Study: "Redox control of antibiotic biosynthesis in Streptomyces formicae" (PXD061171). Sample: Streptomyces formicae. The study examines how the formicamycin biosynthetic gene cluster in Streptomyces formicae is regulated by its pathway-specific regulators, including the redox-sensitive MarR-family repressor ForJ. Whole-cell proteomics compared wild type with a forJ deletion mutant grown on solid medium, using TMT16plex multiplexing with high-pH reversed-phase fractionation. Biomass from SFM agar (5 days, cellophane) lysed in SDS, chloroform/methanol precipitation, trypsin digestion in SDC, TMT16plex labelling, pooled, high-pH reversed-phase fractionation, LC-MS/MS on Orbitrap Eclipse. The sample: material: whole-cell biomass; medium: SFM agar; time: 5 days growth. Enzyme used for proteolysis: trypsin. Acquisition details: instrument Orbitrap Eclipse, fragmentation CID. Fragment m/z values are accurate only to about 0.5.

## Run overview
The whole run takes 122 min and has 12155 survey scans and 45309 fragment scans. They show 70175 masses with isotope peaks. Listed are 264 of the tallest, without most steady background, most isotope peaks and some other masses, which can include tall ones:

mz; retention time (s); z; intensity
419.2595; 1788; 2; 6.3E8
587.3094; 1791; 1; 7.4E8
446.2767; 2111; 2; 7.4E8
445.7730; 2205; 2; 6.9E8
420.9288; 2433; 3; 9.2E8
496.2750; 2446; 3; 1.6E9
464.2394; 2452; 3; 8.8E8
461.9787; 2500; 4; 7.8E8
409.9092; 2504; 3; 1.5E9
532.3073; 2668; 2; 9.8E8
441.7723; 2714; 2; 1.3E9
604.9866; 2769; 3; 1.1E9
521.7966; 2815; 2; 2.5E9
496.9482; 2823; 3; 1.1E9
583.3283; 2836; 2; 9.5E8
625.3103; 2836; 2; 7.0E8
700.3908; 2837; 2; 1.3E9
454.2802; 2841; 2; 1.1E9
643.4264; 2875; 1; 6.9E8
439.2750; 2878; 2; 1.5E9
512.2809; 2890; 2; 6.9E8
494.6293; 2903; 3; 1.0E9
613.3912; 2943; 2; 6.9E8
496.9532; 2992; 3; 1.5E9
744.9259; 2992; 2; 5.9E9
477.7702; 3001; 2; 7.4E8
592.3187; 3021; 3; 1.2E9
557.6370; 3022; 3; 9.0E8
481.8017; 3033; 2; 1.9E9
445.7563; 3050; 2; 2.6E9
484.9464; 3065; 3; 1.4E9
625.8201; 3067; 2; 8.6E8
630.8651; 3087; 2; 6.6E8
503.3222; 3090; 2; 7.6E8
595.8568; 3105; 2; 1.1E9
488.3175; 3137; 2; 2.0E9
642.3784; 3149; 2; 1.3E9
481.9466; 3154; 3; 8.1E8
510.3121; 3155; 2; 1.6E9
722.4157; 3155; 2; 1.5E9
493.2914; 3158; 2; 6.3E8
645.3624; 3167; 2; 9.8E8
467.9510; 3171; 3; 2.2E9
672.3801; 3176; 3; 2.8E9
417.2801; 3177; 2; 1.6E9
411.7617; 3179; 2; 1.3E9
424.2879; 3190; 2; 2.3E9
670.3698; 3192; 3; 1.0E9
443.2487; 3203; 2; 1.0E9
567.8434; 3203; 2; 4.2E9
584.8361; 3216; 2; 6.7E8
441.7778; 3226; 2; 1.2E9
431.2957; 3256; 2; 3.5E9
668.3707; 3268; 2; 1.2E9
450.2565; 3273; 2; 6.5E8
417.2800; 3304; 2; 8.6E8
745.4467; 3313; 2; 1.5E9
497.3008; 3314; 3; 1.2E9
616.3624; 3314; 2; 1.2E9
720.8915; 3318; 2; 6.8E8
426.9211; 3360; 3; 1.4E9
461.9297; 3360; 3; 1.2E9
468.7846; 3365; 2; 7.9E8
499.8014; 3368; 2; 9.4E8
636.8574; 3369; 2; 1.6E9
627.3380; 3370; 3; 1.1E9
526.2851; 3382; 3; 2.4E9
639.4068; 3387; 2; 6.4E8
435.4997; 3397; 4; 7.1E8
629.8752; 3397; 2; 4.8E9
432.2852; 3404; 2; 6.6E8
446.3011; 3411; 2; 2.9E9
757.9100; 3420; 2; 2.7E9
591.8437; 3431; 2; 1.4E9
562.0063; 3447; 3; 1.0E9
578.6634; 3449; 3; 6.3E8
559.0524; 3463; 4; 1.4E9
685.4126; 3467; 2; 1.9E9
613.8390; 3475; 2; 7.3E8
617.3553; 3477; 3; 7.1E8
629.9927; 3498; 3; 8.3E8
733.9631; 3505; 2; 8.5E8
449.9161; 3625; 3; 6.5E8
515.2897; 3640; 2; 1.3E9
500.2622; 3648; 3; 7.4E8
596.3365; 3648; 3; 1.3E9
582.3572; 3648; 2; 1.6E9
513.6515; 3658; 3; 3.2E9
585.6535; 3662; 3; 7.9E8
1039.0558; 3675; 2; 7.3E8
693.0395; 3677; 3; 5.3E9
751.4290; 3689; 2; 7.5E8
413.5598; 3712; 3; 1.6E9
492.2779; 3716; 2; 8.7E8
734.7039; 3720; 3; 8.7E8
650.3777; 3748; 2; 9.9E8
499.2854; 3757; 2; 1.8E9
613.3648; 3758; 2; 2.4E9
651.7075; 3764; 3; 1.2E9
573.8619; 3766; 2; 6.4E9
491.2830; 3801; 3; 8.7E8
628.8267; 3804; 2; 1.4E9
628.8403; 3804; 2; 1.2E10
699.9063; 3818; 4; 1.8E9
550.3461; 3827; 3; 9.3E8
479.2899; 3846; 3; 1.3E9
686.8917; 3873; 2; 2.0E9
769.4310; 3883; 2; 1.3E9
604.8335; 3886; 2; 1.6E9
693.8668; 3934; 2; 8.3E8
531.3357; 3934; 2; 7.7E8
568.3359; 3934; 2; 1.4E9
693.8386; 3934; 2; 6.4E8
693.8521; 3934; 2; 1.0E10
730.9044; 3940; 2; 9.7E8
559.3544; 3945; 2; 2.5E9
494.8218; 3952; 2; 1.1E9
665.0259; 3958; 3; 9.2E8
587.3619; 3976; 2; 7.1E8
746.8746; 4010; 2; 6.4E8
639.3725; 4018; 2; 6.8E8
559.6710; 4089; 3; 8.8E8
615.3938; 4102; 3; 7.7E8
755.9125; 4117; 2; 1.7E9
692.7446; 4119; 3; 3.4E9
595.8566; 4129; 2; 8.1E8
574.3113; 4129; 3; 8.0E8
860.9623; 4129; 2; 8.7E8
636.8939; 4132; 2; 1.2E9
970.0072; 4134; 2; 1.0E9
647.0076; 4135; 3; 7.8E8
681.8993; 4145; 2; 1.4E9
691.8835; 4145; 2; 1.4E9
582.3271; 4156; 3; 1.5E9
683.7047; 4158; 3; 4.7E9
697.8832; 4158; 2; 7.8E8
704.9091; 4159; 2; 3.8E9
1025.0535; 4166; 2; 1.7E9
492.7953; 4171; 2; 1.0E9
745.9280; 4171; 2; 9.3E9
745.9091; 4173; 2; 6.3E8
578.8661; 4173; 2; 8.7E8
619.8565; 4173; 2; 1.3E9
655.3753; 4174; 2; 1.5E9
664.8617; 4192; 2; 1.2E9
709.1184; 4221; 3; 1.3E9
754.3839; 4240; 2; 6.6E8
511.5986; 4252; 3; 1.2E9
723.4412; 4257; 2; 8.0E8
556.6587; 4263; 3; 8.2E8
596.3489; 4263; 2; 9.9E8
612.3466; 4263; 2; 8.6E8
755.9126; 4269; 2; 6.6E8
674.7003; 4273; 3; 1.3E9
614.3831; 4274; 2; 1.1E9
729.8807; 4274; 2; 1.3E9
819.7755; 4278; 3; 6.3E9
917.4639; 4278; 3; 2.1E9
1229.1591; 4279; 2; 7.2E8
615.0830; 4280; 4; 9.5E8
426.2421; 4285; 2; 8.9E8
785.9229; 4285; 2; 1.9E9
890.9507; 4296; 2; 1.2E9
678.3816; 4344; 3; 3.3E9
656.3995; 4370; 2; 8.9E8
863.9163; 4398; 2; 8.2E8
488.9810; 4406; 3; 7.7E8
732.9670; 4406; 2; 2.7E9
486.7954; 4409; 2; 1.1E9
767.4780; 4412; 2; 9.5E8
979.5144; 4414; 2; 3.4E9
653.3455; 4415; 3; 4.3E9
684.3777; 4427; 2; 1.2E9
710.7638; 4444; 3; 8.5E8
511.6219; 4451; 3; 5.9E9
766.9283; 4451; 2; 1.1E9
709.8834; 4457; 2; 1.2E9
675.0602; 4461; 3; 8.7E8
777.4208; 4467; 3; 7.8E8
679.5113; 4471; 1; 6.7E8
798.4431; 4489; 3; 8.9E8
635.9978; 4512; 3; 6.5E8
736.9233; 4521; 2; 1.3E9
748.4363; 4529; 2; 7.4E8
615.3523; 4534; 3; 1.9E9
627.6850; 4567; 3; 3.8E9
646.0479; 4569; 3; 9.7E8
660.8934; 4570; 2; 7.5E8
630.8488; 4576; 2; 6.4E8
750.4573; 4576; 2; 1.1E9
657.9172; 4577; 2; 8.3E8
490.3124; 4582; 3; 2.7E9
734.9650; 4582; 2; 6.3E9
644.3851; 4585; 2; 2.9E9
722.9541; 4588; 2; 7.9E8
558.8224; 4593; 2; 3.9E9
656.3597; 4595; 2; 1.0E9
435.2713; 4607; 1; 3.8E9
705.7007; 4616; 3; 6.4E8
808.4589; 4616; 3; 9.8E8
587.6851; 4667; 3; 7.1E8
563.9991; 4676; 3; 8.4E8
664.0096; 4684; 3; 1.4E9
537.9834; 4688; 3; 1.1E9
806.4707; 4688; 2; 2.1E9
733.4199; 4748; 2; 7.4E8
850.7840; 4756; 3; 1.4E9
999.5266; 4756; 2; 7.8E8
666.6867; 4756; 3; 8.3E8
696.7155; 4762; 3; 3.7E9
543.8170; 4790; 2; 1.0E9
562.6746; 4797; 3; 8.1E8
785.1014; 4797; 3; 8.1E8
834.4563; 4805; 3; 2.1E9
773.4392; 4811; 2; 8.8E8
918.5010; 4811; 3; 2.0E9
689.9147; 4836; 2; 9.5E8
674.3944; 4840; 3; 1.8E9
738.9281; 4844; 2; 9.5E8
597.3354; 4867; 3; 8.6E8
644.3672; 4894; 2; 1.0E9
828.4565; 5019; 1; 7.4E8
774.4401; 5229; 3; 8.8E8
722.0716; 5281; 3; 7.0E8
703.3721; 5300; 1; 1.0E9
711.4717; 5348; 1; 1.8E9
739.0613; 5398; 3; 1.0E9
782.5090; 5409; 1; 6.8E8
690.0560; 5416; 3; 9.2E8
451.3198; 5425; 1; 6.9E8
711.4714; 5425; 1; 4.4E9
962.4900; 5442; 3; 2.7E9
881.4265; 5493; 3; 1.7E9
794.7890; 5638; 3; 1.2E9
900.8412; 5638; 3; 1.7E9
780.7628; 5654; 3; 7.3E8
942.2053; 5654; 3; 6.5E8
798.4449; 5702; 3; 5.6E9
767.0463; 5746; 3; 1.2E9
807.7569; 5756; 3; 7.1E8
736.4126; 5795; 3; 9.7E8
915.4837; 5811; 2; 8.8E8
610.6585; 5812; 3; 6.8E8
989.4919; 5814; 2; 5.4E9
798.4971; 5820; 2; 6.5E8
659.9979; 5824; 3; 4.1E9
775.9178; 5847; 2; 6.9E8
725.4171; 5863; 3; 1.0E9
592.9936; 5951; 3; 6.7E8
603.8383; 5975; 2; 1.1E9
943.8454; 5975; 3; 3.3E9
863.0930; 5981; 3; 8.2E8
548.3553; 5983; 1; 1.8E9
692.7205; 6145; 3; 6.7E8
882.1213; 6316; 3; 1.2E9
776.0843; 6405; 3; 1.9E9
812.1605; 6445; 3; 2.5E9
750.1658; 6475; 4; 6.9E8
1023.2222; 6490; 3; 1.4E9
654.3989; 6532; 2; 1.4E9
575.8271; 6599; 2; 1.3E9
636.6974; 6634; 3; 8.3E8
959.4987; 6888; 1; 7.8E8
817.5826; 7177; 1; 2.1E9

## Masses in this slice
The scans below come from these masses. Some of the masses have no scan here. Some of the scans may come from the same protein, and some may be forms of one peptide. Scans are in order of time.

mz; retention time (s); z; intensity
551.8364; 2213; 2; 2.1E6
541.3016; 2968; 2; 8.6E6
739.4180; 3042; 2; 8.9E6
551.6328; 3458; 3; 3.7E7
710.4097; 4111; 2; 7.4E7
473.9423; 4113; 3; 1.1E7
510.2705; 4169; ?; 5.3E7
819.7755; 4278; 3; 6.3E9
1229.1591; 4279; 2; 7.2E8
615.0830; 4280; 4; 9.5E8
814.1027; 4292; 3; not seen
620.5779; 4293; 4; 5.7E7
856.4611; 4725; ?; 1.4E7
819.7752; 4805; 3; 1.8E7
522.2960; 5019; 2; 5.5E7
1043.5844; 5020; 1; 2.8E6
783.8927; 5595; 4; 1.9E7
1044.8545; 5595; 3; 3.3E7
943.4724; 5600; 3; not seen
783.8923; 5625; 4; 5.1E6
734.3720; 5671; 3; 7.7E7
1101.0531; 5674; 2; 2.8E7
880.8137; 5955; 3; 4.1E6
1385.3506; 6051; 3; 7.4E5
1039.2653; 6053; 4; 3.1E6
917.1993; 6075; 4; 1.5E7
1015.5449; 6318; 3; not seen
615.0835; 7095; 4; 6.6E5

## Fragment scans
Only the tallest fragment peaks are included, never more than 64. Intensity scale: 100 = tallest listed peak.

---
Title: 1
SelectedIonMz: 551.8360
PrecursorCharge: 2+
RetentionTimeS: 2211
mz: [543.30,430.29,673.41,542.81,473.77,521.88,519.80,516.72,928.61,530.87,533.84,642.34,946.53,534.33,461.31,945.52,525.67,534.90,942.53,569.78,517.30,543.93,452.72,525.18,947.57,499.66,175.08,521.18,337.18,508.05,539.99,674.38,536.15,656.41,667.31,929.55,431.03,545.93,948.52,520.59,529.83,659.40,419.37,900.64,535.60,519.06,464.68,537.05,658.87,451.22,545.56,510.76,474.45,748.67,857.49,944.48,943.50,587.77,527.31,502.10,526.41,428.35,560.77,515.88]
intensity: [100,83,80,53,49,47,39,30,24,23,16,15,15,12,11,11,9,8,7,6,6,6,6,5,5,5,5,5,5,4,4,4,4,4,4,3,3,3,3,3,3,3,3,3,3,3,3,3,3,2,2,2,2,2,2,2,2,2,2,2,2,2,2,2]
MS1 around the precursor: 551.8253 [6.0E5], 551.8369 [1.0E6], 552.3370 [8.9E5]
Peptide call: [+304.2071]-RPDIAAR
ID confidence: 0.45
Next best: [+304.2071]-RPDLAAR (prob. 0.45)
The sequence fits with Ile and with Leu.
Source protein: S-adenosyl-L-methionine-dependent methyltransferase (KY5_0224, A0A291Q0X5)
Identified fragments under the best match: y1 +R (175.08); y4 +IAA (430.29); y6 +PD (642.34); b1 +[+304.2071]-R (461.31); b3 +PD (673.41); b5 +IA (857.49); b6 +A (928.61); y5-H2O (527.31); b3-NH3 (656.41); precursor-H2O++ (543.30); b3 M+1 (674.38); b6 M+1 (929.55)

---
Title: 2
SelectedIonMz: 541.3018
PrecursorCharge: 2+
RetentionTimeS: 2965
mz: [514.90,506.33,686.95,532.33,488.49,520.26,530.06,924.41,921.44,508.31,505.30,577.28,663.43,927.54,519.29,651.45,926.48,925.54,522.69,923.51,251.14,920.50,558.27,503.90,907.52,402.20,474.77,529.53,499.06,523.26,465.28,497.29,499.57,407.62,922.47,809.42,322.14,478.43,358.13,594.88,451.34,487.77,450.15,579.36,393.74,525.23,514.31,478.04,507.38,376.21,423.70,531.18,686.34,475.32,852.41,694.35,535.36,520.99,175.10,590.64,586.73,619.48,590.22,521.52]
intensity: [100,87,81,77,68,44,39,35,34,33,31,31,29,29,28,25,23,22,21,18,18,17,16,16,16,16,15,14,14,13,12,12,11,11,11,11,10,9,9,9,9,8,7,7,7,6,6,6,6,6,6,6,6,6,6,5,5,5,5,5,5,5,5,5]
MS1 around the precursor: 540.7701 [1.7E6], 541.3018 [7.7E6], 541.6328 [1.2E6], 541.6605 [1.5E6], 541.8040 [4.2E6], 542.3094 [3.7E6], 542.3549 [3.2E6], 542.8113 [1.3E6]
Peptide call: [+304.2071]-AEGTPFR
ID confidence: 0.70
Next best: none of these (prob. 0.30)
Source protein: S-adenosyl-L-methionine-dependent methyltransferase (KY5_0224, A0A291Q0X5), if the peptide is right
Identified fragments: y1 +R (175.10); y2 +F (322.14); y4 +TP (520.26); y5 +G (577.28); b1 +[+304.2071]-A (376.21); b2 +E (505.30); b4 +GT (663.43); b6 +PF (907.52); y3-NH3 (402.20); precursor-H2O++ (532.33)

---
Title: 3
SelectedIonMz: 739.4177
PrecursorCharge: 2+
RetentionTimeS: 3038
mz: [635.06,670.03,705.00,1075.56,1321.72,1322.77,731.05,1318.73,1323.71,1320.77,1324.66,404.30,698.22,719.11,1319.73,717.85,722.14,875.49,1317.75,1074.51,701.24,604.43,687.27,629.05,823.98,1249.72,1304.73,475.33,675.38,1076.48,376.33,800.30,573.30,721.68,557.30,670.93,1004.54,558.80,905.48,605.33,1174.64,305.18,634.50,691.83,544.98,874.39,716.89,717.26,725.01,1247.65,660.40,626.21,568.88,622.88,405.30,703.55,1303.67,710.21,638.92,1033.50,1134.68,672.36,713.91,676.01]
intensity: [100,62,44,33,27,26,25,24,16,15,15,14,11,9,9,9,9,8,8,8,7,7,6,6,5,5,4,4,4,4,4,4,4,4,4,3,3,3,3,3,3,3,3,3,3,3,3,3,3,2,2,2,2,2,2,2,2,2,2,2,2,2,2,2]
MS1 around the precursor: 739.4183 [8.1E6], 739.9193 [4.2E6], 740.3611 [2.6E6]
Peptide call: [+304.2071]-VAEATQQTIGR
ID confidence: 0.90
Source protein: Multimodular transpeptidase-transglycosylase (KY5_4330c, A0A291QCP3)
Identified fragments: y8 (874.39); y10 +AE (1074.51); b1 +[+304.2071]-V (404.30); b2 +A (475.33); b3 +E (604.43); b4 +A (675.38); b10 (1303.67); y5-NH3 (557.30); a1 (376.33); a7 (1004.54); b1 M+1 (405.30); b3 M+1 (605.33)

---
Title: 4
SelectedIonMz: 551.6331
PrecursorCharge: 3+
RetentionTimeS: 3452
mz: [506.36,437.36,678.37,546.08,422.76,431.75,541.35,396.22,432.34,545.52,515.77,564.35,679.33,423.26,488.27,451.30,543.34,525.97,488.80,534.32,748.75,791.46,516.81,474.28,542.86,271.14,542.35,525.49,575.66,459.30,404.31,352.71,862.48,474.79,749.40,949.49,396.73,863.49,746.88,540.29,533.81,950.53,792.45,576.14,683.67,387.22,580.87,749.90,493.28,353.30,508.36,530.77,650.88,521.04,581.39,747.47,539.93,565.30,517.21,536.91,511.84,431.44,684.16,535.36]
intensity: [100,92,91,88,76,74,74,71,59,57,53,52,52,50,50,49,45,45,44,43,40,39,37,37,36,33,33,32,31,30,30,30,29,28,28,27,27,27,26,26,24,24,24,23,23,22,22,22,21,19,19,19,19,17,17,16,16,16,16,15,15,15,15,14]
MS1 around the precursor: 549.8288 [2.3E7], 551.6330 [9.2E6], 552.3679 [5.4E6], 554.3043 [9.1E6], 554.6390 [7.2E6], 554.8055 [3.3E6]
Peptide call: [+304.2071]-VHYSAINANGFR
ID confidence: 0.99
Source protein: Cold shock protein CspD (KY5_4638c, A0A291QDS1)
Identified fragments: y4 (493.28); y5 +A (564.35); y6 +N (678.37); y9 +SAI (949.49); b1 +[+304.2071]-V (404.31); b2 +H (541.35); b3++ +Y (352.71); b6++ +SAI (488.27); b7++ +N (545.52); b8++ +A (580.87); y7++ or b4++ (396.22); y8++ or b5++ (431.75); y7 or b4 (791.46); y8 or b5 (862.48); b2 M+1 (542.35); y5 M+1 (565.30); y6 M+1 (679.33)

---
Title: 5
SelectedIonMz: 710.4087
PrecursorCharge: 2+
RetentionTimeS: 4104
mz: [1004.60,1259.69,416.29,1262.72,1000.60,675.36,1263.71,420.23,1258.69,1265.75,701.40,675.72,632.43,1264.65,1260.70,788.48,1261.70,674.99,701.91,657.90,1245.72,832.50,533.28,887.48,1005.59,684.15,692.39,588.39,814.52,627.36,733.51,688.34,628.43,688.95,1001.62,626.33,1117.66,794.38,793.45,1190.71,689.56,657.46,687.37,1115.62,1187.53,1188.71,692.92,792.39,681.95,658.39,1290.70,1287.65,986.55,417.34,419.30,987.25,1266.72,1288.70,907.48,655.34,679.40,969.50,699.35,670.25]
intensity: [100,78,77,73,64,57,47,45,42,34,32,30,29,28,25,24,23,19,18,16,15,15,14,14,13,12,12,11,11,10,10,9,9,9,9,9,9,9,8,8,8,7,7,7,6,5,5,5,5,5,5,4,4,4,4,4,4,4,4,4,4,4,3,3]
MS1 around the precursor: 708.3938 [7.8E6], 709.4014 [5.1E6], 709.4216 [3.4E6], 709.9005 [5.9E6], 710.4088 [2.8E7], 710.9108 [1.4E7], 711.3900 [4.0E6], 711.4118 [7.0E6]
Peptide call: [+304.2071]-DLVTVGDLQR
ID confidence: 0.99
Source protein: Carrier domain-containing protein (KY5_4560c, A0A291QDB8)
Identified fragments: y3 +LQR (416.29); y5 +GD (588.39); y6 +V (687.37); y7 +T (788.48); y8 +V (887.48); y9 +L (1000.60); b1 +[+304.2071]-D (420.23); b2 +L (533.28); b3 +V (632.43); b4 +T (733.51); b5 +V (832.50); b7 +GD (1004.60); b8 +L (1117.66); b9 +Q (1245.72); b5-H2O (814.52); b7-H2O (986.55); precursor-H2O++ (701.40); y3 M+1 (417.34); y9 M+1 (1001.62); b7 M+1 (1005.59)

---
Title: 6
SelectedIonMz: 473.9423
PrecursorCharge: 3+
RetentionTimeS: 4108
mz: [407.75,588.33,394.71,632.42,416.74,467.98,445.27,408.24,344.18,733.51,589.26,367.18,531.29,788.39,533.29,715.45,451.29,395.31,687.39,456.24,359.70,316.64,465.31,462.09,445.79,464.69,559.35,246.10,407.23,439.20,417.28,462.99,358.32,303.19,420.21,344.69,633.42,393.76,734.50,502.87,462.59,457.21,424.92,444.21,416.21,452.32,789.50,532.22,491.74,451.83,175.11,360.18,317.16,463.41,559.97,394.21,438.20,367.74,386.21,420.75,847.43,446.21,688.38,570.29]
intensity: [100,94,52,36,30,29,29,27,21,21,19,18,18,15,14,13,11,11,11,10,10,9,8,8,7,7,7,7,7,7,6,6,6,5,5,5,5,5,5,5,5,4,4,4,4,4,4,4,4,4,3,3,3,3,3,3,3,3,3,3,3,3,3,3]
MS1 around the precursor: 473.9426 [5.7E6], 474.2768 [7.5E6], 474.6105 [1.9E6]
Same neutral mass as scan 5, in a different charge state and at about the same time. Shared peaks include that scan's b1, b2, b3, b4, y3, y5, y6 and y7.
Peptide call: [+304.2071]-DLVTVGDLQR
ID confidence: 0.99
Source protein: Carrier domain-containing protein (KY5_4560c, A0A291QDB8)
Identified fragments: y1 +R (175.11); y2 +Q (303.19); y3 +L (416.21); y4 +D (531.29); y5 +G (588.33); y6 +V (687.39); y6++ (344.18); y7 +T (788.39); y7++ (394.71); y8++ +V (444.21); b1 +[+304.2071]-D (420.21); b2 +L (533.29); b3 +V (632.42); b4 +T (733.51); b5++ +V (416.74); b6++ +G (445.27); b8++ +DL (559.35); b4-H2O (715.45); b5-H2O++ (407.75); precursor-H2O+++ (467.98); y4 M+1 (532.22); y5 M+1 (589.26); b3 M+1 (633.42); y6 M+1 (688.38); b4 M+1 (734.50); y7 M+1 (789.50)

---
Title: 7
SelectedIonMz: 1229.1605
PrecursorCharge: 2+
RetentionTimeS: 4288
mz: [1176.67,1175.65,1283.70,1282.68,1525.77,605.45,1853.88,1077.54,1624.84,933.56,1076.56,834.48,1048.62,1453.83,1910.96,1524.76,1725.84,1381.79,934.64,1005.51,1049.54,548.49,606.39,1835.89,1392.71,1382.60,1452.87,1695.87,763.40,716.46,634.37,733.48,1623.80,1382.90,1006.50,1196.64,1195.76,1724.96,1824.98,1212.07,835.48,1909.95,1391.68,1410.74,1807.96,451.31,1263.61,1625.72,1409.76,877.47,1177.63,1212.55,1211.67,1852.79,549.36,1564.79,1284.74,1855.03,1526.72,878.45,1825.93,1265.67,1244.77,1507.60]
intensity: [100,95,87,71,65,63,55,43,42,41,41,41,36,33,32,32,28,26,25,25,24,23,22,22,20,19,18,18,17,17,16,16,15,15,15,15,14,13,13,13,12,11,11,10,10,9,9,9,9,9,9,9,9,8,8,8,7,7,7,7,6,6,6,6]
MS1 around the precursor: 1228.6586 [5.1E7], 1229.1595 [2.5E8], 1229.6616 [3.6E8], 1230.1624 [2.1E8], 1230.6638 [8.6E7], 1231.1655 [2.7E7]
Peptide call: [+304.2071]-SLEENQAVSFDVTQGPK[+304.2071]
ID confidence: 0.99
Source protein: Cold shock protein CspD (KY5_4638c, A0A291QDS1)
Identified fragments: y1 +K[+304.2071] (451.31); y2 +P (548.49); y3 +G (605.45); y4 +Q (733.48); y5 +T (834.48); y6 +V (933.56); y7 +D (1048.62); y8 +F (1195.76); y9 +S (1282.68); y10 +V (1381.79); y11 +A (1452.87); b3 +[+304.2071]-SLE (634.37); b4 +E (763.40); b5 +N (877.47); b6 +Q (1005.51); b7 +A (1076.56); b8 +V (1175.65); b10 +SF (1409.76); b11 +D (1524.76); b12 +V (1623.80); b13 +T (1724.96); b15 +QG (1909.95); y4-NH3 (716.46); y9-NH3 (1265.67); b9-H2O (1244.77); b10-H2O (1391.68); b10-NH3 (1392.71); b11-NH3 (1507.60); b14-NH3 (1835.89); a14 (1824.98); y2 M+1 (549.36); y5 M+1 (835.48); b5 M+1 (878.45); y6 M+1 (934.64); b6 M+1 (1006.50); y7 M+1 (1049.54); y10 M+1 (1382.60)

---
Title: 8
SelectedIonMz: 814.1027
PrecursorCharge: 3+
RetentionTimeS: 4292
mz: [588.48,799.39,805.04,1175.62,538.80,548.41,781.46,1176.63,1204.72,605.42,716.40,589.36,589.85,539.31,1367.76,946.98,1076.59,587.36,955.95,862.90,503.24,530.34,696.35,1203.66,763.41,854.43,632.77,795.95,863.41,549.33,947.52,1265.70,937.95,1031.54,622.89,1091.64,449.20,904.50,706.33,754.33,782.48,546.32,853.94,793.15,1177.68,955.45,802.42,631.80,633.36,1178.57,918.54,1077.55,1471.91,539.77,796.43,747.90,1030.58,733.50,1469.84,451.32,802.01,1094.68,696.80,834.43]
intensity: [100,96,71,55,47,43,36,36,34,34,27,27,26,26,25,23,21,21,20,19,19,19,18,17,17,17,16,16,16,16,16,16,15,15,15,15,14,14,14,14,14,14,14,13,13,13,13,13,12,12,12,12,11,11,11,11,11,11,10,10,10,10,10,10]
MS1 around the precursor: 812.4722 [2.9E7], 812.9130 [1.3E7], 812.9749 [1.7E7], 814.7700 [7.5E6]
Peptide call: unassigned

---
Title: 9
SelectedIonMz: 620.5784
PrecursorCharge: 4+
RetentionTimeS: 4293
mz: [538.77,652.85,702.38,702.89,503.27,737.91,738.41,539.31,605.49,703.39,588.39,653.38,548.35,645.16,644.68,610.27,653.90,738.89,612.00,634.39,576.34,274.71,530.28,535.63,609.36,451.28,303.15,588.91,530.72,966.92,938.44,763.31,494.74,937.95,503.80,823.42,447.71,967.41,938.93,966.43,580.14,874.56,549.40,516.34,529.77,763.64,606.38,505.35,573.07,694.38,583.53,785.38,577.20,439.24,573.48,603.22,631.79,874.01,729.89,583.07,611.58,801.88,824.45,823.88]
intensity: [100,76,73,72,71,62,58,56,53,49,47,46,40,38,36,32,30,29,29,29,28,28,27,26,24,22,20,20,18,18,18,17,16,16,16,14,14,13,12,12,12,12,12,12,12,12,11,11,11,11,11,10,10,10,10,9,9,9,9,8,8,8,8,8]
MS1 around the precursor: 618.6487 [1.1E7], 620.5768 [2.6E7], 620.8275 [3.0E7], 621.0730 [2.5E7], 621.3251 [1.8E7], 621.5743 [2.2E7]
Compared with scan 7, the neutral mass is about 21.98 Da heavier. Shared peaks include scan 7's b3, b4, y1, y2 and y3.
Peptide call: [+304.2071]-SLEENQAVSFDVTQGPK[+304.2071] with a sodium ion in place of a proton (+21.982 Da) (unlocalised)
ID confidence: 0.90
Source protein: Cold shock protein CspD (KY5_4638c, A0A291QDS1)
Identified fragments: y1 +K[+304.2071] (451.28); y2 +P (548.35); y3 +G (605.49); y8++ (609.36); y9++ +S (652.85); y10++ +V (702.38); y11++ +A (737.91); y12++ +Q (801.88); b2 +[+304.2071]-SL (505.35); b3 +E (634.39); b4 +E (763.31); b8++ (588.39); b9++ +S (631.79); b12++ +FD[+21.9819]V (823.42); b13++ +T (874.01); b14++ +Q (937.95); b15++ +G (966.43); y2 M+1 (549.40)

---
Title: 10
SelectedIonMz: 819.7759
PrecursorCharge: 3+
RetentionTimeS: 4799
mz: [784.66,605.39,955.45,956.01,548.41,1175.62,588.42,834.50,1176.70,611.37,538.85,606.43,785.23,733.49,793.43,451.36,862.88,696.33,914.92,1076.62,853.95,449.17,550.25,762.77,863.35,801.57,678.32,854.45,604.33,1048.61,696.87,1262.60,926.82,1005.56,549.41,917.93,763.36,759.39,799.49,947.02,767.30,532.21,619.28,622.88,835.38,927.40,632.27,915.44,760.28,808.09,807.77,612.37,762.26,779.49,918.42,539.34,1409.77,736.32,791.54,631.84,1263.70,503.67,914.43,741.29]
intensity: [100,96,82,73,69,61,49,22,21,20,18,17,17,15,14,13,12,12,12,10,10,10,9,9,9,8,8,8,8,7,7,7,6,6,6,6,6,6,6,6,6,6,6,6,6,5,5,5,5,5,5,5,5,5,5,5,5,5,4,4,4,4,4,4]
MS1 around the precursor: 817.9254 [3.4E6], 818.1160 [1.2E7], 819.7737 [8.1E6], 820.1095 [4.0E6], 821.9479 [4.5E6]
Same neutral mass as scan 7, in a different charge state, but 9 min later. The peaks in common include scan 7's b8, b10, y1, y2, y3, y4, y5 and y7.
Peptide call: [+304.2071]-SLEENQAVSFDVTQGPK[+304.2071]
ID confidence: 0.99
Source protein: Cold shock protein CspD (KY5_4638c, A0A291QDS1)
Identified fragments: y1 +K[+304.2071] (451.36); y2 +P (548.41); y3 +G (605.39); y4 +Q (733.49); y5 +T (834.50); y7 +DV (1048.61); b4 (763.36); b6 +NQ (1005.56); b7 +A (1076.62); b7++ (538.85); b8 +V (1175.62); b8++ (588.42); b9 +S (1262.60); b9++ (631.84); b10 +F (1409.77); b11++ +D (762.77); b13++ +VT (862.88); b15++ +QG (955.45); b9-H2O++ (622.88); b10-H2O++ (696.33); b13-H2O++ (853.95); y2 M+1 (549.41); y5 M+1 (835.38); b8 M+1 (1176.70); b9 M+1 (1263.70)

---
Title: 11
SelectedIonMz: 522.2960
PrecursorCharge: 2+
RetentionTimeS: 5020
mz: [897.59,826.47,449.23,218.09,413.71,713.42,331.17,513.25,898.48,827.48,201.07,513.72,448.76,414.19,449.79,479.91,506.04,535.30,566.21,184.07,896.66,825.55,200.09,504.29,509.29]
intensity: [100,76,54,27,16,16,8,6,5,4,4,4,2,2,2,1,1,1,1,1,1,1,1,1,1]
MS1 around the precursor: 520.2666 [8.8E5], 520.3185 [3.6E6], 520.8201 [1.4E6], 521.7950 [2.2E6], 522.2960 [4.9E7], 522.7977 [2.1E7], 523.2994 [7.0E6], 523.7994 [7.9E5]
Peptide call: [+304.2071]-GFGFIAQ
ID confidence: 0.99
Source protein: Cold shock protein CspD (KY5_4638c, A0A291QDS1)
Identified fragments: y2 +AQ (218.09); y3 +I (331.17); b2 +[+304.2071]-GF (509.29); b4 +GF (713.42); b5 +I (826.47); b6 +A (897.59); y2-H2O (200.09); y2-NH3 (201.07); precursor-H2O++ (513.25); b5 M+1 (827.48); b6 M+1 (898.48)

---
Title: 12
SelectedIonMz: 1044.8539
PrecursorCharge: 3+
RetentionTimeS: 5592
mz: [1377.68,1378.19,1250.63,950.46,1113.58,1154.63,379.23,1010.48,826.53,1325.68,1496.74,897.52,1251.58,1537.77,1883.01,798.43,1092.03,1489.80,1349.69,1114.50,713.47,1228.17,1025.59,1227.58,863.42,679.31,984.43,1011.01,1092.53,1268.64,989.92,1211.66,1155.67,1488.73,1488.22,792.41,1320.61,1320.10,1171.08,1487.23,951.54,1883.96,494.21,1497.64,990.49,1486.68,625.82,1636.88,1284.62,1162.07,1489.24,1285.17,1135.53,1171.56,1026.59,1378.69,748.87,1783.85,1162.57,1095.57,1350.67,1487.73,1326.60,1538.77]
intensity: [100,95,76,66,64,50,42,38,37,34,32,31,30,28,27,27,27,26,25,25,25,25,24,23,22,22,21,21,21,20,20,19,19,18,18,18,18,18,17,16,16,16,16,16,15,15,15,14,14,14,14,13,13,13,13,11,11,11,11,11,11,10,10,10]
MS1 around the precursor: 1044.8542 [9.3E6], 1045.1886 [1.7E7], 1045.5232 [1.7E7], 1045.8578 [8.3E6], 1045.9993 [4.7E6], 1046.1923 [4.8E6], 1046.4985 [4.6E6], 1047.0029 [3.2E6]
Against scan 11, the neutral mass is about 2088.96 Da heavier. Shared peaks include that scan's b4, b5 and b6.
Peptide call: [+304.2071]-GFGFIAQEGGGPDVFVHYSAINAN[+0.9840]GFR
ID confidence: 0.98
Source protein: Cold shock protein CspD (KY5_4638c, A0A291QDS1)
Identified fragments: y3 +GFR (379.23); y4 +N[+0.9840] (494.21); y6 +NA (679.31); y7 +I (792.41); y8 +A (863.42); y9 +S (950.46); y10 +Y (1113.58); y11 +H (1250.63); y11++ (625.82); y12 +V (1349.69); y13 +F (1496.74); y13++ (748.87); y14++ +V (798.43); y19++ (989.92); b4 (713.47); b5 +I (826.53); b6 +A (897.52); b7 +Q (1025.59); b8 +E (1154.63); b9 +G (1211.66); b10 +G (1268.64); b11 +G (1325.68); b13 +PD (1537.77); b14 +V (1636.88); b15 +F (1783.85); b16 +V (1883.01); b17++ +H (1010.48); b18++ +Y (1092.03); b19++ +S (1135.53); b20++ +A (1171.08); b21++ +I (1227.58); b23++ +NA (1320.61); b24++ +N[+0.9840] (1377.68); y10-H2O (1095.57); b20-H2O++ (1162.07); y9 M+1 (951.54); b7 M+1 (1026.59); y10 M+1 (1114.50); b8 M+1 (1155.67); y11 M+1 (1251.58); b11 M+1 (1326.60); y12 M+1 (1350.67); y13 M+1 (1497.64); b13 M+1 (1538.77); b16 M+1 (1883.96)

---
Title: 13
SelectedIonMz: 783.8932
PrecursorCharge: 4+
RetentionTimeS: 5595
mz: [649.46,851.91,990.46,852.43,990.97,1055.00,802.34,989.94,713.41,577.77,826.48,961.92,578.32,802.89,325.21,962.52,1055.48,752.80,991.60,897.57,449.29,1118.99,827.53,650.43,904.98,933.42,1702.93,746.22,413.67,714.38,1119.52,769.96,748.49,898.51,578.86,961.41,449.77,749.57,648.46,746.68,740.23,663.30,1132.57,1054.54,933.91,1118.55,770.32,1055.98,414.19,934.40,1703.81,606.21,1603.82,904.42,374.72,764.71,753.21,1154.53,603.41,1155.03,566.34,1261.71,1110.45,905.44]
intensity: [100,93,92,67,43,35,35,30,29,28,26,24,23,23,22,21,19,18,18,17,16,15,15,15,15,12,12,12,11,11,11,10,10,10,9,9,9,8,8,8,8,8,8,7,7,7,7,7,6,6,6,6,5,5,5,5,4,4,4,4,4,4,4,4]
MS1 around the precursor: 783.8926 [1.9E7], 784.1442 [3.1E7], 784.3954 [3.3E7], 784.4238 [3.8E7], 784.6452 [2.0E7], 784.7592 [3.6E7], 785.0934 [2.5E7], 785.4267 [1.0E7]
Peptide call: [+304.2071]-GFGFIAQEGGGPDVFVHYSAINAN[+0.9840]GFR
ID confidence: 0.45
Next best: [+304.2071]-GFGFIAQEGGGPDVFVHYSAIN[+0.9840]ANGFR (prob. 0.05); none of these (prob. 0.50)
The doubt is over which residue is modified.
Source protein: Cold shock protein CspD (KY5_4638c, A0A291QDS1), if the peptide is right
Identified fragments under the best match: y16++ (904.42); y16+++ (603.41); y18++ +GG (961.92); y19++ +G (990.46); y20++ +E (1054.54); y21++ +Q (1118.99); y21+++ (746.22); b3 +[+304.2071]-GFG (566.34); b4 +F (713.41); b5 +I (826.48); b6 +A (897.57); b6++ (449.29); b8 +QE (1154.53); b4 M+1 (714.38); b5 M+1 (827.53); b6 M+1 (898.51)

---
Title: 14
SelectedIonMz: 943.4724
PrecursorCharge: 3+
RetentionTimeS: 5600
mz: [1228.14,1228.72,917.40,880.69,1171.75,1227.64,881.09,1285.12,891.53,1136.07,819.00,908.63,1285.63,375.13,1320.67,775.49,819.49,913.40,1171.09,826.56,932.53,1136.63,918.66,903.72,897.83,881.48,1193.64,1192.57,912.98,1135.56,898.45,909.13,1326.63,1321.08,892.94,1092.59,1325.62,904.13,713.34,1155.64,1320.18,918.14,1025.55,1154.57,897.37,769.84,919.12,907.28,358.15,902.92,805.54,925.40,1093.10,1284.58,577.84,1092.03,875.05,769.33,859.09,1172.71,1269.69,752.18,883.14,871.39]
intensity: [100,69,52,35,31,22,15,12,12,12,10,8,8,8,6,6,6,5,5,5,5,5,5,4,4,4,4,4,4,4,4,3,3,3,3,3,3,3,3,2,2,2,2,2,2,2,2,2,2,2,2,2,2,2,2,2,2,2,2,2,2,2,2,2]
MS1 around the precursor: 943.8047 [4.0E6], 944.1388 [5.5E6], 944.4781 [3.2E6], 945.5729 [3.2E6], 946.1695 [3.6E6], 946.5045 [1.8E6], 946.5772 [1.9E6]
Compared with scan 12, this peptide measures about 304.14 Da lighter. Shared peaks include scan 12's b4, b5, b7, b8, b11, b21++ and b23++. Shifted by that mass: that scan's y6 to 375.13 (y4 here), y13 to 1192.57 (y11 here).
Peptide call: [+304.2071]-GFGFIAQEGGGPDVFVHYSAINANG
ID confidence: 0.90
Source protein: Cold shock protein CspD (KY5_4638c, A0A291QDS1)
Identified fragments: y4 (375.13); y11 (1192.57); b4 (713.34); b5 +I (826.56); b7 +AQ (1025.55); b8 +E (1154.57); b11 +GGG (1325.62); b14++ +PDV (819.00); b21++ (1227.64); b22++ +N (1285.12); b23++ +A (1320.18); y4-NH3 (358.15); b8-H2O (1136.63); b9-H2O (1193.64)

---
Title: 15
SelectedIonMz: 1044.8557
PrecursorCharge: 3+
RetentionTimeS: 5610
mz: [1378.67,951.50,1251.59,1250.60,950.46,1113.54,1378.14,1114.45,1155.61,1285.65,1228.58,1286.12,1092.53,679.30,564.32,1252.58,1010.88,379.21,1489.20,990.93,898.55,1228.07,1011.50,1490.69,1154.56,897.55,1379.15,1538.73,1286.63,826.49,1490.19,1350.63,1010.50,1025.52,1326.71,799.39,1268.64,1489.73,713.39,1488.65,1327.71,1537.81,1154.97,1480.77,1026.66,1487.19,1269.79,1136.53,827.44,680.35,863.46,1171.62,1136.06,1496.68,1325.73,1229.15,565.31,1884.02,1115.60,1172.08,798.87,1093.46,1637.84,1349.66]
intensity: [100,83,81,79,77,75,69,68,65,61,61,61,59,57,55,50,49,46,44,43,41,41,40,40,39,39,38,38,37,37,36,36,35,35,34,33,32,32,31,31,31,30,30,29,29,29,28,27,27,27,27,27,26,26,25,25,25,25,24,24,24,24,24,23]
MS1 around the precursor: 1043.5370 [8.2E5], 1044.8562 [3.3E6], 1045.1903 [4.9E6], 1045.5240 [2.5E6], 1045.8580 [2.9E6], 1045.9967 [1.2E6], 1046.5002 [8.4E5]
The same precursor as scan 12 and at about the same time. Shared peaks include scan 12's y6, y8, y9, y10, y11, y12, y13 and y14++.
Peptide call: [+304.2071]-GFGFIAQEGGGPDVFVHYSAINAN[+0.9840]GFR
ID confidence: 0.90
Next best: [+304.2071]-GFGFIAQEGGGPDVFVHYSAIN[+0.9840]ANGFR (prob. 0.05)
The doubt is over which residue is modified.
Source protein: Cold shock protein CspD (KY5_4638c, A0A291QDS1)
Identified fragments under the best match: y3 +GFR (379.21); y5 +AN[+0.9840] (565.31); y6 +N (679.30); y8 +AI (863.46); y9 +S (950.46); y10 +Y (1113.54); y11 +H (1250.60); y12 +V (1349.66); y13 +F (1496.68); y14++ +V (798.87); b4 (713.39); b5 +I (826.49); b6 +A (897.55); b7 +Q (1025.52); b10 +EGG (1268.64); b11 +G (1325.73); b13 +PD (1537.81); b17++ (1010.88); b18++ +Y (1092.53); b21++ +SAI (1228.07); b24++ +NAN[+0.9840] (1378.14); b8-H2O (1136.53); b10-NH3 (1251.59); y6 M+1 (680.35); b10-NH3 M+1 (1252.58); b10 M+1 (1269.79)

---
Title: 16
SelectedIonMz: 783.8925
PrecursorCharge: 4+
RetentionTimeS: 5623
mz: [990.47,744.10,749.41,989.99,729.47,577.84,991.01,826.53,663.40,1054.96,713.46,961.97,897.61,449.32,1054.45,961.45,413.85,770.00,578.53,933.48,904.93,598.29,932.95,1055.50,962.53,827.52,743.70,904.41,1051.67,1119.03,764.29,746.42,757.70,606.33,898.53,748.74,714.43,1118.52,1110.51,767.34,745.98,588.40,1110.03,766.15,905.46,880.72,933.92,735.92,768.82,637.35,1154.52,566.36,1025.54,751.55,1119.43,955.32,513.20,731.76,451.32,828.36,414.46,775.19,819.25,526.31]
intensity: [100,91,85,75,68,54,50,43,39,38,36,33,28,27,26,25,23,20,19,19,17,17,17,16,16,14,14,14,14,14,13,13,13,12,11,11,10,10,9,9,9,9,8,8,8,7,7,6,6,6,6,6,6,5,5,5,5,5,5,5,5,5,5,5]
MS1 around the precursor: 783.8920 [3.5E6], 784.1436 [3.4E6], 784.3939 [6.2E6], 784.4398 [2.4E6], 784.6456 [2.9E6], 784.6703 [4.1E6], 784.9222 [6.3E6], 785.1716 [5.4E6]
The same neutral mass as scan 12, in a different charge state. Recurring here: scan 12's b4, b5, b6 and b7.
Peptide call: [+304.2071]-GFGFIAQEGGGPDVFVHYSAINAN[+0.9840]GFR
ID confidence: 0.50
Next best: [+304.2071]-GFGFIAQEGGGPDVFVHYSAIN[+0.9840]ANGFR (prob. 0.05); none of these (prob. 0.45)
The doubt is over which residue is modified.
Source protein: Cold shock protein CspD (KY5_4638c, A0A291QDS1), if the peptide is right
Identified fragments under the best match: y16++ (904.93); y18++ +GG (961.45); y19++ +G (990.47); y20++ +E (1054.96); y21++ +Q (1118.52); y21+++ (746.42); b3 +[+304.2071]-GFG (566.36); b4 +F (713.46); b5 +I (826.53); b6 +A (897.61); b7 +Q (1025.54); b14++ (819.25); y17++ or b16-H2O++ (932.95); b4 M+1 (714.43); b5 M+1 (827.52); b6 M+1 (898.53)

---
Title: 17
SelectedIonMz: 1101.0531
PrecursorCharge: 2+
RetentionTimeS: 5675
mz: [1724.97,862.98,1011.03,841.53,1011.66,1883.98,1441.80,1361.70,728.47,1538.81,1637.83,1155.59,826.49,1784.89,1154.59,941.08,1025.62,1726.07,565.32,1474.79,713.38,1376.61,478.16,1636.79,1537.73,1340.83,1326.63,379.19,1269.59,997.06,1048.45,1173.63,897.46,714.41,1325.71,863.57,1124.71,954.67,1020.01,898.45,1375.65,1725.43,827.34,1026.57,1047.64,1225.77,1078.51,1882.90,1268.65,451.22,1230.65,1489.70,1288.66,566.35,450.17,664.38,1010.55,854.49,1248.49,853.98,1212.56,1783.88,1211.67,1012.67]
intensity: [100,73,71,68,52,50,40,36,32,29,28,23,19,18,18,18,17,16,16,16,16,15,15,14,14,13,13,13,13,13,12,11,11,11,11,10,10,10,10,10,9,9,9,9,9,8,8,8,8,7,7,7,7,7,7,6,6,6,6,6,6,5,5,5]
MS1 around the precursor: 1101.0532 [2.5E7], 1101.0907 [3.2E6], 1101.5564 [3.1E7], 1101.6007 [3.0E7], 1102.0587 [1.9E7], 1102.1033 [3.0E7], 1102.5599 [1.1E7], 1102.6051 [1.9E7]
Against scan 14, the neutral mass is about 627.30 Da lighter. The peaks in common include scan 14's b4, b5, b7, b8 and b11. Moved by the same mass: scan 14's y11 to 565.32 (y4 here).
Peptide call: [+304.2071]-GFGFIAQEGGGPDVFVHY
ID confidence: 0.90
Source protein: Cold shock protein CspD (KY5_4638c, A0A291QDS1)
Identified fragments: y4 (565.32); y5 +V (664.38); y10 (1047.64); y13 +AQE (1375.65); b3 +[+304.2071]-GFG (566.35); b4 +F (713.38); b5 +I (826.49); b6 +A (897.46); b7 +Q (1025.62); b8 +E (1154.59); b9 +G (1211.67); b10 +G (1268.65); b11 +G (1325.71); b13 +PD (1537.73); b14 +V (1636.79); b15 +F (1783.88); b16 +V (1882.90); b17++ +H (1010.55); b5 M+1 (827.34); b7 M+1 (1026.57)

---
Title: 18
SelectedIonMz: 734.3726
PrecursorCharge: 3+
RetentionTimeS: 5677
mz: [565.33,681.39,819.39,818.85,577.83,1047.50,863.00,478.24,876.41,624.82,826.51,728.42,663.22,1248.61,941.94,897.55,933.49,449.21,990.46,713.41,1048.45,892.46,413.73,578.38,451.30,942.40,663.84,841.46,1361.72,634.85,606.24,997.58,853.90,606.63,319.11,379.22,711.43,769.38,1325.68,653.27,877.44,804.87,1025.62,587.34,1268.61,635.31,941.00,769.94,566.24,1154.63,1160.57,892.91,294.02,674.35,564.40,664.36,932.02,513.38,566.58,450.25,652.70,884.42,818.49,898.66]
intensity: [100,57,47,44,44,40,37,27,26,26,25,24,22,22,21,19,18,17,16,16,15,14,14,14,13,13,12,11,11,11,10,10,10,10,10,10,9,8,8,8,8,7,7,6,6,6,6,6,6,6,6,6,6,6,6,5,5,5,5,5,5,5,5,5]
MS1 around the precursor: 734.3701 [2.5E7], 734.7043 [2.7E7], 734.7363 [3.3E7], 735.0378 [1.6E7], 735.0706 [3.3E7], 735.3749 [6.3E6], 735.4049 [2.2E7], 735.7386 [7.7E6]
The same neutral mass as scan 17, in a different charge state and at about the same time. The peaks in common include that scan's b5, b6, b7, b8, b10, b11, y4 and y10.
Peptide call: [+304.2071]-GFGFIAQEGGGPDVFVHY
ID confidence: 0.99
Source protein: Cold shock protein CspD (KY5_4638c, A0A291QDS1)
Identified fragments: y2 +HY (319.11); y4 +FV (565.33); y7 +PDV (876.41); y8 +G (933.49); y9 +G (990.46); y10 +G (1047.50); y12++ +QE (653.27); y15++ +FIA (818.49); b4 (713.41); b5 +I (826.51); b5++ (413.73); b6 +A (897.55); b7 +Q (1025.62); b8 +E (1154.63); b8++ (577.83); b9++ +G (606.24); b10 +G (1268.61); b10++ (634.85); b11 +G (1325.68); b11++ (663.22); b13++ +PD (769.38); b14++ +V (819.39); b15++ +F (892.46); b16++ +V (941.94); a7 (997.58); precursor-H2O+++ (728.42); y7 M+1 (877.44); b6 M+1 (898.66); y10 M+1 (1048.45)

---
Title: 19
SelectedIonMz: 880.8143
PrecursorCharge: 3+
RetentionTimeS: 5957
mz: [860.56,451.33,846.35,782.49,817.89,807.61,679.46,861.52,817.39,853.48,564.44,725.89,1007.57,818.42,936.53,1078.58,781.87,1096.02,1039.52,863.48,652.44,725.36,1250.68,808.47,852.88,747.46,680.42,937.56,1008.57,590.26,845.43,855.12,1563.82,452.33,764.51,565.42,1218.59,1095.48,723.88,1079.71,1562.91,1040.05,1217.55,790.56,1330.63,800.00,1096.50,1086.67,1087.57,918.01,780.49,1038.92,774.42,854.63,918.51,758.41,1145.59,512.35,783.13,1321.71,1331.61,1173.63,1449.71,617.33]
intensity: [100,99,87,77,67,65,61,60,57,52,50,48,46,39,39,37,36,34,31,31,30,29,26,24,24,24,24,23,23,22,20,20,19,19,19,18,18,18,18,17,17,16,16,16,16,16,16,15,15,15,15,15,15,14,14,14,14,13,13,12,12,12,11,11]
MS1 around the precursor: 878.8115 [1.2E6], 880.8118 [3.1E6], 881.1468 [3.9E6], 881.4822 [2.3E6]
Peptide call: [+304.2071]-EIAELPESFEIAAEQDLK[+304.2071]
ID confidence: 0.99
Source protein: Carrier domain-containing protein (KY5_4560c, A0A291QDB8)
Identified fragments: y1 +K[+304.2071] (451.33); y2 +L (564.44); y3 +D (679.46); y4 +Q (807.61); y5 +E (936.53); y6 +A (1007.57); y7 +A (1078.58); b4 (747.46); b5 +L (860.56); b8 +PES (1173.63); b10 +FE (1449.71); b10++ (725.36); b11 +I (1562.91); b11++ (781.87); b12++ +A (817.89); b13++ +A (852.88); b16++ +EQD (1039.52); b17++ +L (1096.02); y4-NH3 (790.56); y5-H2O (918.51); b7 or b17-H2O++ (1086.67); y1 M+1 (452.33); y2 M+1 (565.42); y3 M+1 (680.42); y4 M+1 (808.47); b5 M+1 (861.52); y5 M+1 (937.56); y6 M+1 (1008.57); y7 M+1 (1079.71); b11 M+1 (1563.82)

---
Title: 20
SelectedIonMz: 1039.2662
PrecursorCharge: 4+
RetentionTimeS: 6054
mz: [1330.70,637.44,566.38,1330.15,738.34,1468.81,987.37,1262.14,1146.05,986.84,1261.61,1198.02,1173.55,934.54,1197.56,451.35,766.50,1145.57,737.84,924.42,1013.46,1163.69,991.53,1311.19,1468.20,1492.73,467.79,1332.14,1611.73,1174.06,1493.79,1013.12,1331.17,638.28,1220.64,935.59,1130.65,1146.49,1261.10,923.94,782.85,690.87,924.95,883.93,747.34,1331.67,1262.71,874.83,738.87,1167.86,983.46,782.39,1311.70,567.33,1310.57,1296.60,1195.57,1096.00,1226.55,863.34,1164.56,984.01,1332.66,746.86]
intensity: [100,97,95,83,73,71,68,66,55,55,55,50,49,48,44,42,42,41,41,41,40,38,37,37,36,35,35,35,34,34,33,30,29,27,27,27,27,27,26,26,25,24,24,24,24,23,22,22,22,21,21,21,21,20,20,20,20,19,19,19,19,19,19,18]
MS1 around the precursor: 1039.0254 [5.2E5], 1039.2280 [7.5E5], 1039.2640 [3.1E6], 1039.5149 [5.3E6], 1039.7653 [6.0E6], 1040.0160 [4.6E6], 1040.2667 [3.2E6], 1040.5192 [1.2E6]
Peptide call: [+304.2071]-ALDC[+57.0215]VQTADTIADSVTDLQQAVENAGDNPAEADK[+304.2071]
ID confidence: 0.90
Source protein: Putative secreted protein (KY5_3040c, A0A291Q919)
Identified fragments: y1 +K[+304.2071] (451.35); y2 +D (566.38); y3 +A (637.44); y4 +E (766.50); y6 +PA (934.54); y6++ (467.79); y9 +GDN (1220.64); y19++ (1146.05); y20++ +V (1195.57); y22++ +DS (1296.60); y23++ +A (1332.14); b6 (991.53); b11 (1492.73); b21++ (1261.10); b22++ +V (1310.57); b25++ +ENA (1468.20); b8 or y8 (1163.69); y2 M+1 (567.33); y3 M+1 (638.28); y6 M+1 (935.59); b11 M+1 (1493.79)

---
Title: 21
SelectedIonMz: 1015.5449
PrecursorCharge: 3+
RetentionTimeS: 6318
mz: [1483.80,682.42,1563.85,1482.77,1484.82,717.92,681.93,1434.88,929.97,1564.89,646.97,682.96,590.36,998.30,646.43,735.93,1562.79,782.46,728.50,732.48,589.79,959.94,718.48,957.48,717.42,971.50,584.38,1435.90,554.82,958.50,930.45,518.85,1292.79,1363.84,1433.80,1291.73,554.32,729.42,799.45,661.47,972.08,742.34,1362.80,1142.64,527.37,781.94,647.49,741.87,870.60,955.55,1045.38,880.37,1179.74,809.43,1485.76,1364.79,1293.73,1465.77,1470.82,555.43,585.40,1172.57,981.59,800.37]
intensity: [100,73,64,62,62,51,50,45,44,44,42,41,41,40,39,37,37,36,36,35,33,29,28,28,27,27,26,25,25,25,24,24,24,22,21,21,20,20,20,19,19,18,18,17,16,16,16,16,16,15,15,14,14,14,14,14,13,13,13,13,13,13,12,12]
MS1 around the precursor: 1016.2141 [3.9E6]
Peptide call: [+304.2071]-IFAESLAAALAAEPDVDVSAAGSGPAALR
ID confidence: 0.90
Source protein: Putative two-component system response regulator (KY5_3337c, A0A291QA55)
Identified fragments: y5 (527.37); y6 +G (584.38); y8 +GS (728.50); y9 +A (799.45); y10 +A (870.60); y11 +S (957.48); y16 (1482.77); y16++ (742.34); b10 (1291.73); b11 +A (1362.80); b12 +A (1433.80); b13 +E (1562.79); y6 M+1 (585.40); y8 M+1 (729.42); y9 M+1 (800.37)

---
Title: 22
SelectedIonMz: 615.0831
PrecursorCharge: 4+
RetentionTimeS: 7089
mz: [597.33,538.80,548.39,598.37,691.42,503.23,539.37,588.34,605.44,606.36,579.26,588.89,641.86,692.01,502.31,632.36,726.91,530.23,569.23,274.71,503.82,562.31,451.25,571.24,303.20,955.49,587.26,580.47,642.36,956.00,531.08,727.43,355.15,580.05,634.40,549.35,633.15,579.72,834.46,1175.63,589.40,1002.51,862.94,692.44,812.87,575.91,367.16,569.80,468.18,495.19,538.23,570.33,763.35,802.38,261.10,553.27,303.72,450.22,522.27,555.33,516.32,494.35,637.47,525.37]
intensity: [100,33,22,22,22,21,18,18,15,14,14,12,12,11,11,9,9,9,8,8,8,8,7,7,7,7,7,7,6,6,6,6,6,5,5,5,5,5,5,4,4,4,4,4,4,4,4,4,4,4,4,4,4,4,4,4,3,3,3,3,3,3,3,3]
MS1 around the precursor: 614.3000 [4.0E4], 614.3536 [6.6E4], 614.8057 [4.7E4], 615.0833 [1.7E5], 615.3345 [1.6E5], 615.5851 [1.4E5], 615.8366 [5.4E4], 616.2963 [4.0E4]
The same neutral mass as scan 10, in a different charge state, but 38 min later. Shared peaks include that scan's b7++, b8, b13++, b15++, y1, y2, y3 and y5.
Peptide call: [+304.2071]-SLEENQAVSFDVTQGPK[+304.2071]
ID confidence: 0.99
Source protein: Cold shock protein CspD (KY5_4638c, A0A291QDS1)
Identified fragments: y1 +K[+304.2071] (451.25); y2 +P (548.39); y2++ (274.71); y3 +G (605.44); y5 +TQ (834.46); y9++ (641.86); y10++ +V (691.42); y11++ +A (726.91); b3 +[+304.2071]-SLE (634.40); b4 +E (763.35); b6++ +NQ (503.23); b7++ +A (538.80); b8 +V (1175.63); b13++ (862.94); b15++ +QG (955.49); b8-H2O++ (579.26); b8++ or y3-NH3 (588.34); y2 M+1 (549.35)

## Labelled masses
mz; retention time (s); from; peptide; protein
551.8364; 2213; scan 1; [+304.2071]-RPDIAAR (I or L uncertain); S-adenosyl-L-methionine-dependent methyltransferase (A0A291Q0X5)
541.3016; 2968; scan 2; [+304.2071]-AEGTPFR (uncertain); S-adenosyl-L-methionine-dependent methyltransferase (A0A291Q0X5), if the peptide is right
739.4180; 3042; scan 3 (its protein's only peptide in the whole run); [+304.2071]-VAEATQQTIGR; Multimodular transpeptidase-transglycosylase (A0A291QCP3) (rests on one peptide)
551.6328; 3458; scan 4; [+304.2071]-VHYSAINANGFR; Cold shock protein CspD (A0A291QDS1)
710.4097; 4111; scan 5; [+304.2071]-DLVTVGDLQR; Carrier domain-containing protein (A0A291QDB8)
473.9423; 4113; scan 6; [+304.2071]-DLVTVGDLQR; Carrier domain-containing protein (A0A291QDB8)
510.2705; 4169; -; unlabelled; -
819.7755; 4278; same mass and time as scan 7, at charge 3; [+304.2071]-SLEENQAVSFDVTQGPK[+304.2071]; Cold shock protein CspD (A0A291QDS1)
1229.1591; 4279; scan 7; [+304.2071]-SLEENQAVSFDVTQGPK[+304.2071]; Cold shock protein CspD (A0A291QDS1)
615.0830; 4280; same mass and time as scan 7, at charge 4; [+304.2071]-SLEENQAVSFDVTQGPK[+304.2071]; Cold shock protein CspD (A0A291QDS1)
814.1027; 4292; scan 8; unlabelled; -
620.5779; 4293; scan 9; [+304.2071]-SLEENQAVSFDVTQGPK[+304.2071] with a sodium ion in place of a proton (+21.982 Da) (unlocalised); Cold shock protein CspD (A0A291QDS1)
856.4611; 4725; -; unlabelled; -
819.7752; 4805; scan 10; [+304.2071]-SLEENQAVSFDVTQGPK[+304.2071]; Cold shock protein CspD (A0A291QDS1)
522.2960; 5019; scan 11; [+304.2071]-GFGFIAQ; Cold shock protein CspD (A0A291QDS1)
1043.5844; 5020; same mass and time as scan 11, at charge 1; [+304.2071]-GFGFIAQ; Cold shock protein CspD (A0A291QDS1)
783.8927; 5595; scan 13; [+304.2071]-GFGFIAQEGGGPDVFVHYSAINAN[+0.9840]GFR (only a guess); Cold shock protein CspD (A0A291QDS1), if the peptide is right
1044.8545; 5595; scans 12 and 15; [+304.2071]-GFGFIAQEGGGPDVFVHYSAINAN[+0.9840]GFR; Cold shock protein CspD (A0A291QDS1)
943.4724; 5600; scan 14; [+304.2071]-GFGFIAQEGGGPDVFVHYSAINANG; Cold shock protein CspD (A0A291QDS1)
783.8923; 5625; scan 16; [+304.2071]-GFGFIAQEGGGPDVFVHYSAINAN[+0.9840]GFR (uncertain); Cold shock protein CspD (A0A291QDS1), if the peptide is right
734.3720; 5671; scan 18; [+304.2071]-GFGFIAQEGGGPDVFVHY; Cold shock protein CspD (A0A291QDS1)
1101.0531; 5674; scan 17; [+304.2071]-GFGFIAQEGGGPDVFVHY; Cold shock protein CspD (A0A291QDS1)
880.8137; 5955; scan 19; [+304.2071]-EIAELPESFEIAAEQDLK[+304.2071]; Carrier domain-containing protein (A0A291QDB8)
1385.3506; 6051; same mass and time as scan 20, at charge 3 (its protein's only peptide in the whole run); [+304.2071]-ALDC[+57.0215]VQTADTIADSVTDLQQAVENAGDNPAEADK[+304.2071]; Putative secreted protein (A0A291Q919) (rests on one peptide)
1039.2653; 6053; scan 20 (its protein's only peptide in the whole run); [+304.2071]-ALDC[+57.0215]VQTADTIADSVTDLQQAVENAGDNPAEADK[+304.2071]; Putative secreted protein (A0A291Q919) (rests on one peptide)
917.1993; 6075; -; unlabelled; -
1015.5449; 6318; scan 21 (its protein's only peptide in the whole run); [+304.2071]-IFAESLAAALAAEPDVDVSAAGSGPAALR; Putative two-component system response regulator (A0A291QA55) (rests on one peptide)
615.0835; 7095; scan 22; [+304.2071]-SLEENQAVSFDVTQGPK[+304.2071]; Cold shock protein CspD (A0A291QDS1)

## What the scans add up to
- Scans 4, 7, 9, 10, 11, 12, 14, 15, 17, 18 and 22: 6 peptides of Cold shock protein CspD (KY5_4638c, A0A291QDS1). These scans cover residues 14-57 of its 67 residues. Scans 13 and 16 may belong here too.
- Scans 5, 6 and 19: 2 peptides of Carrier domain-containing protein (KY5_4560c, A0A291QDB8). These scans cover residues 16-33 and 65-74 of its 82 residues.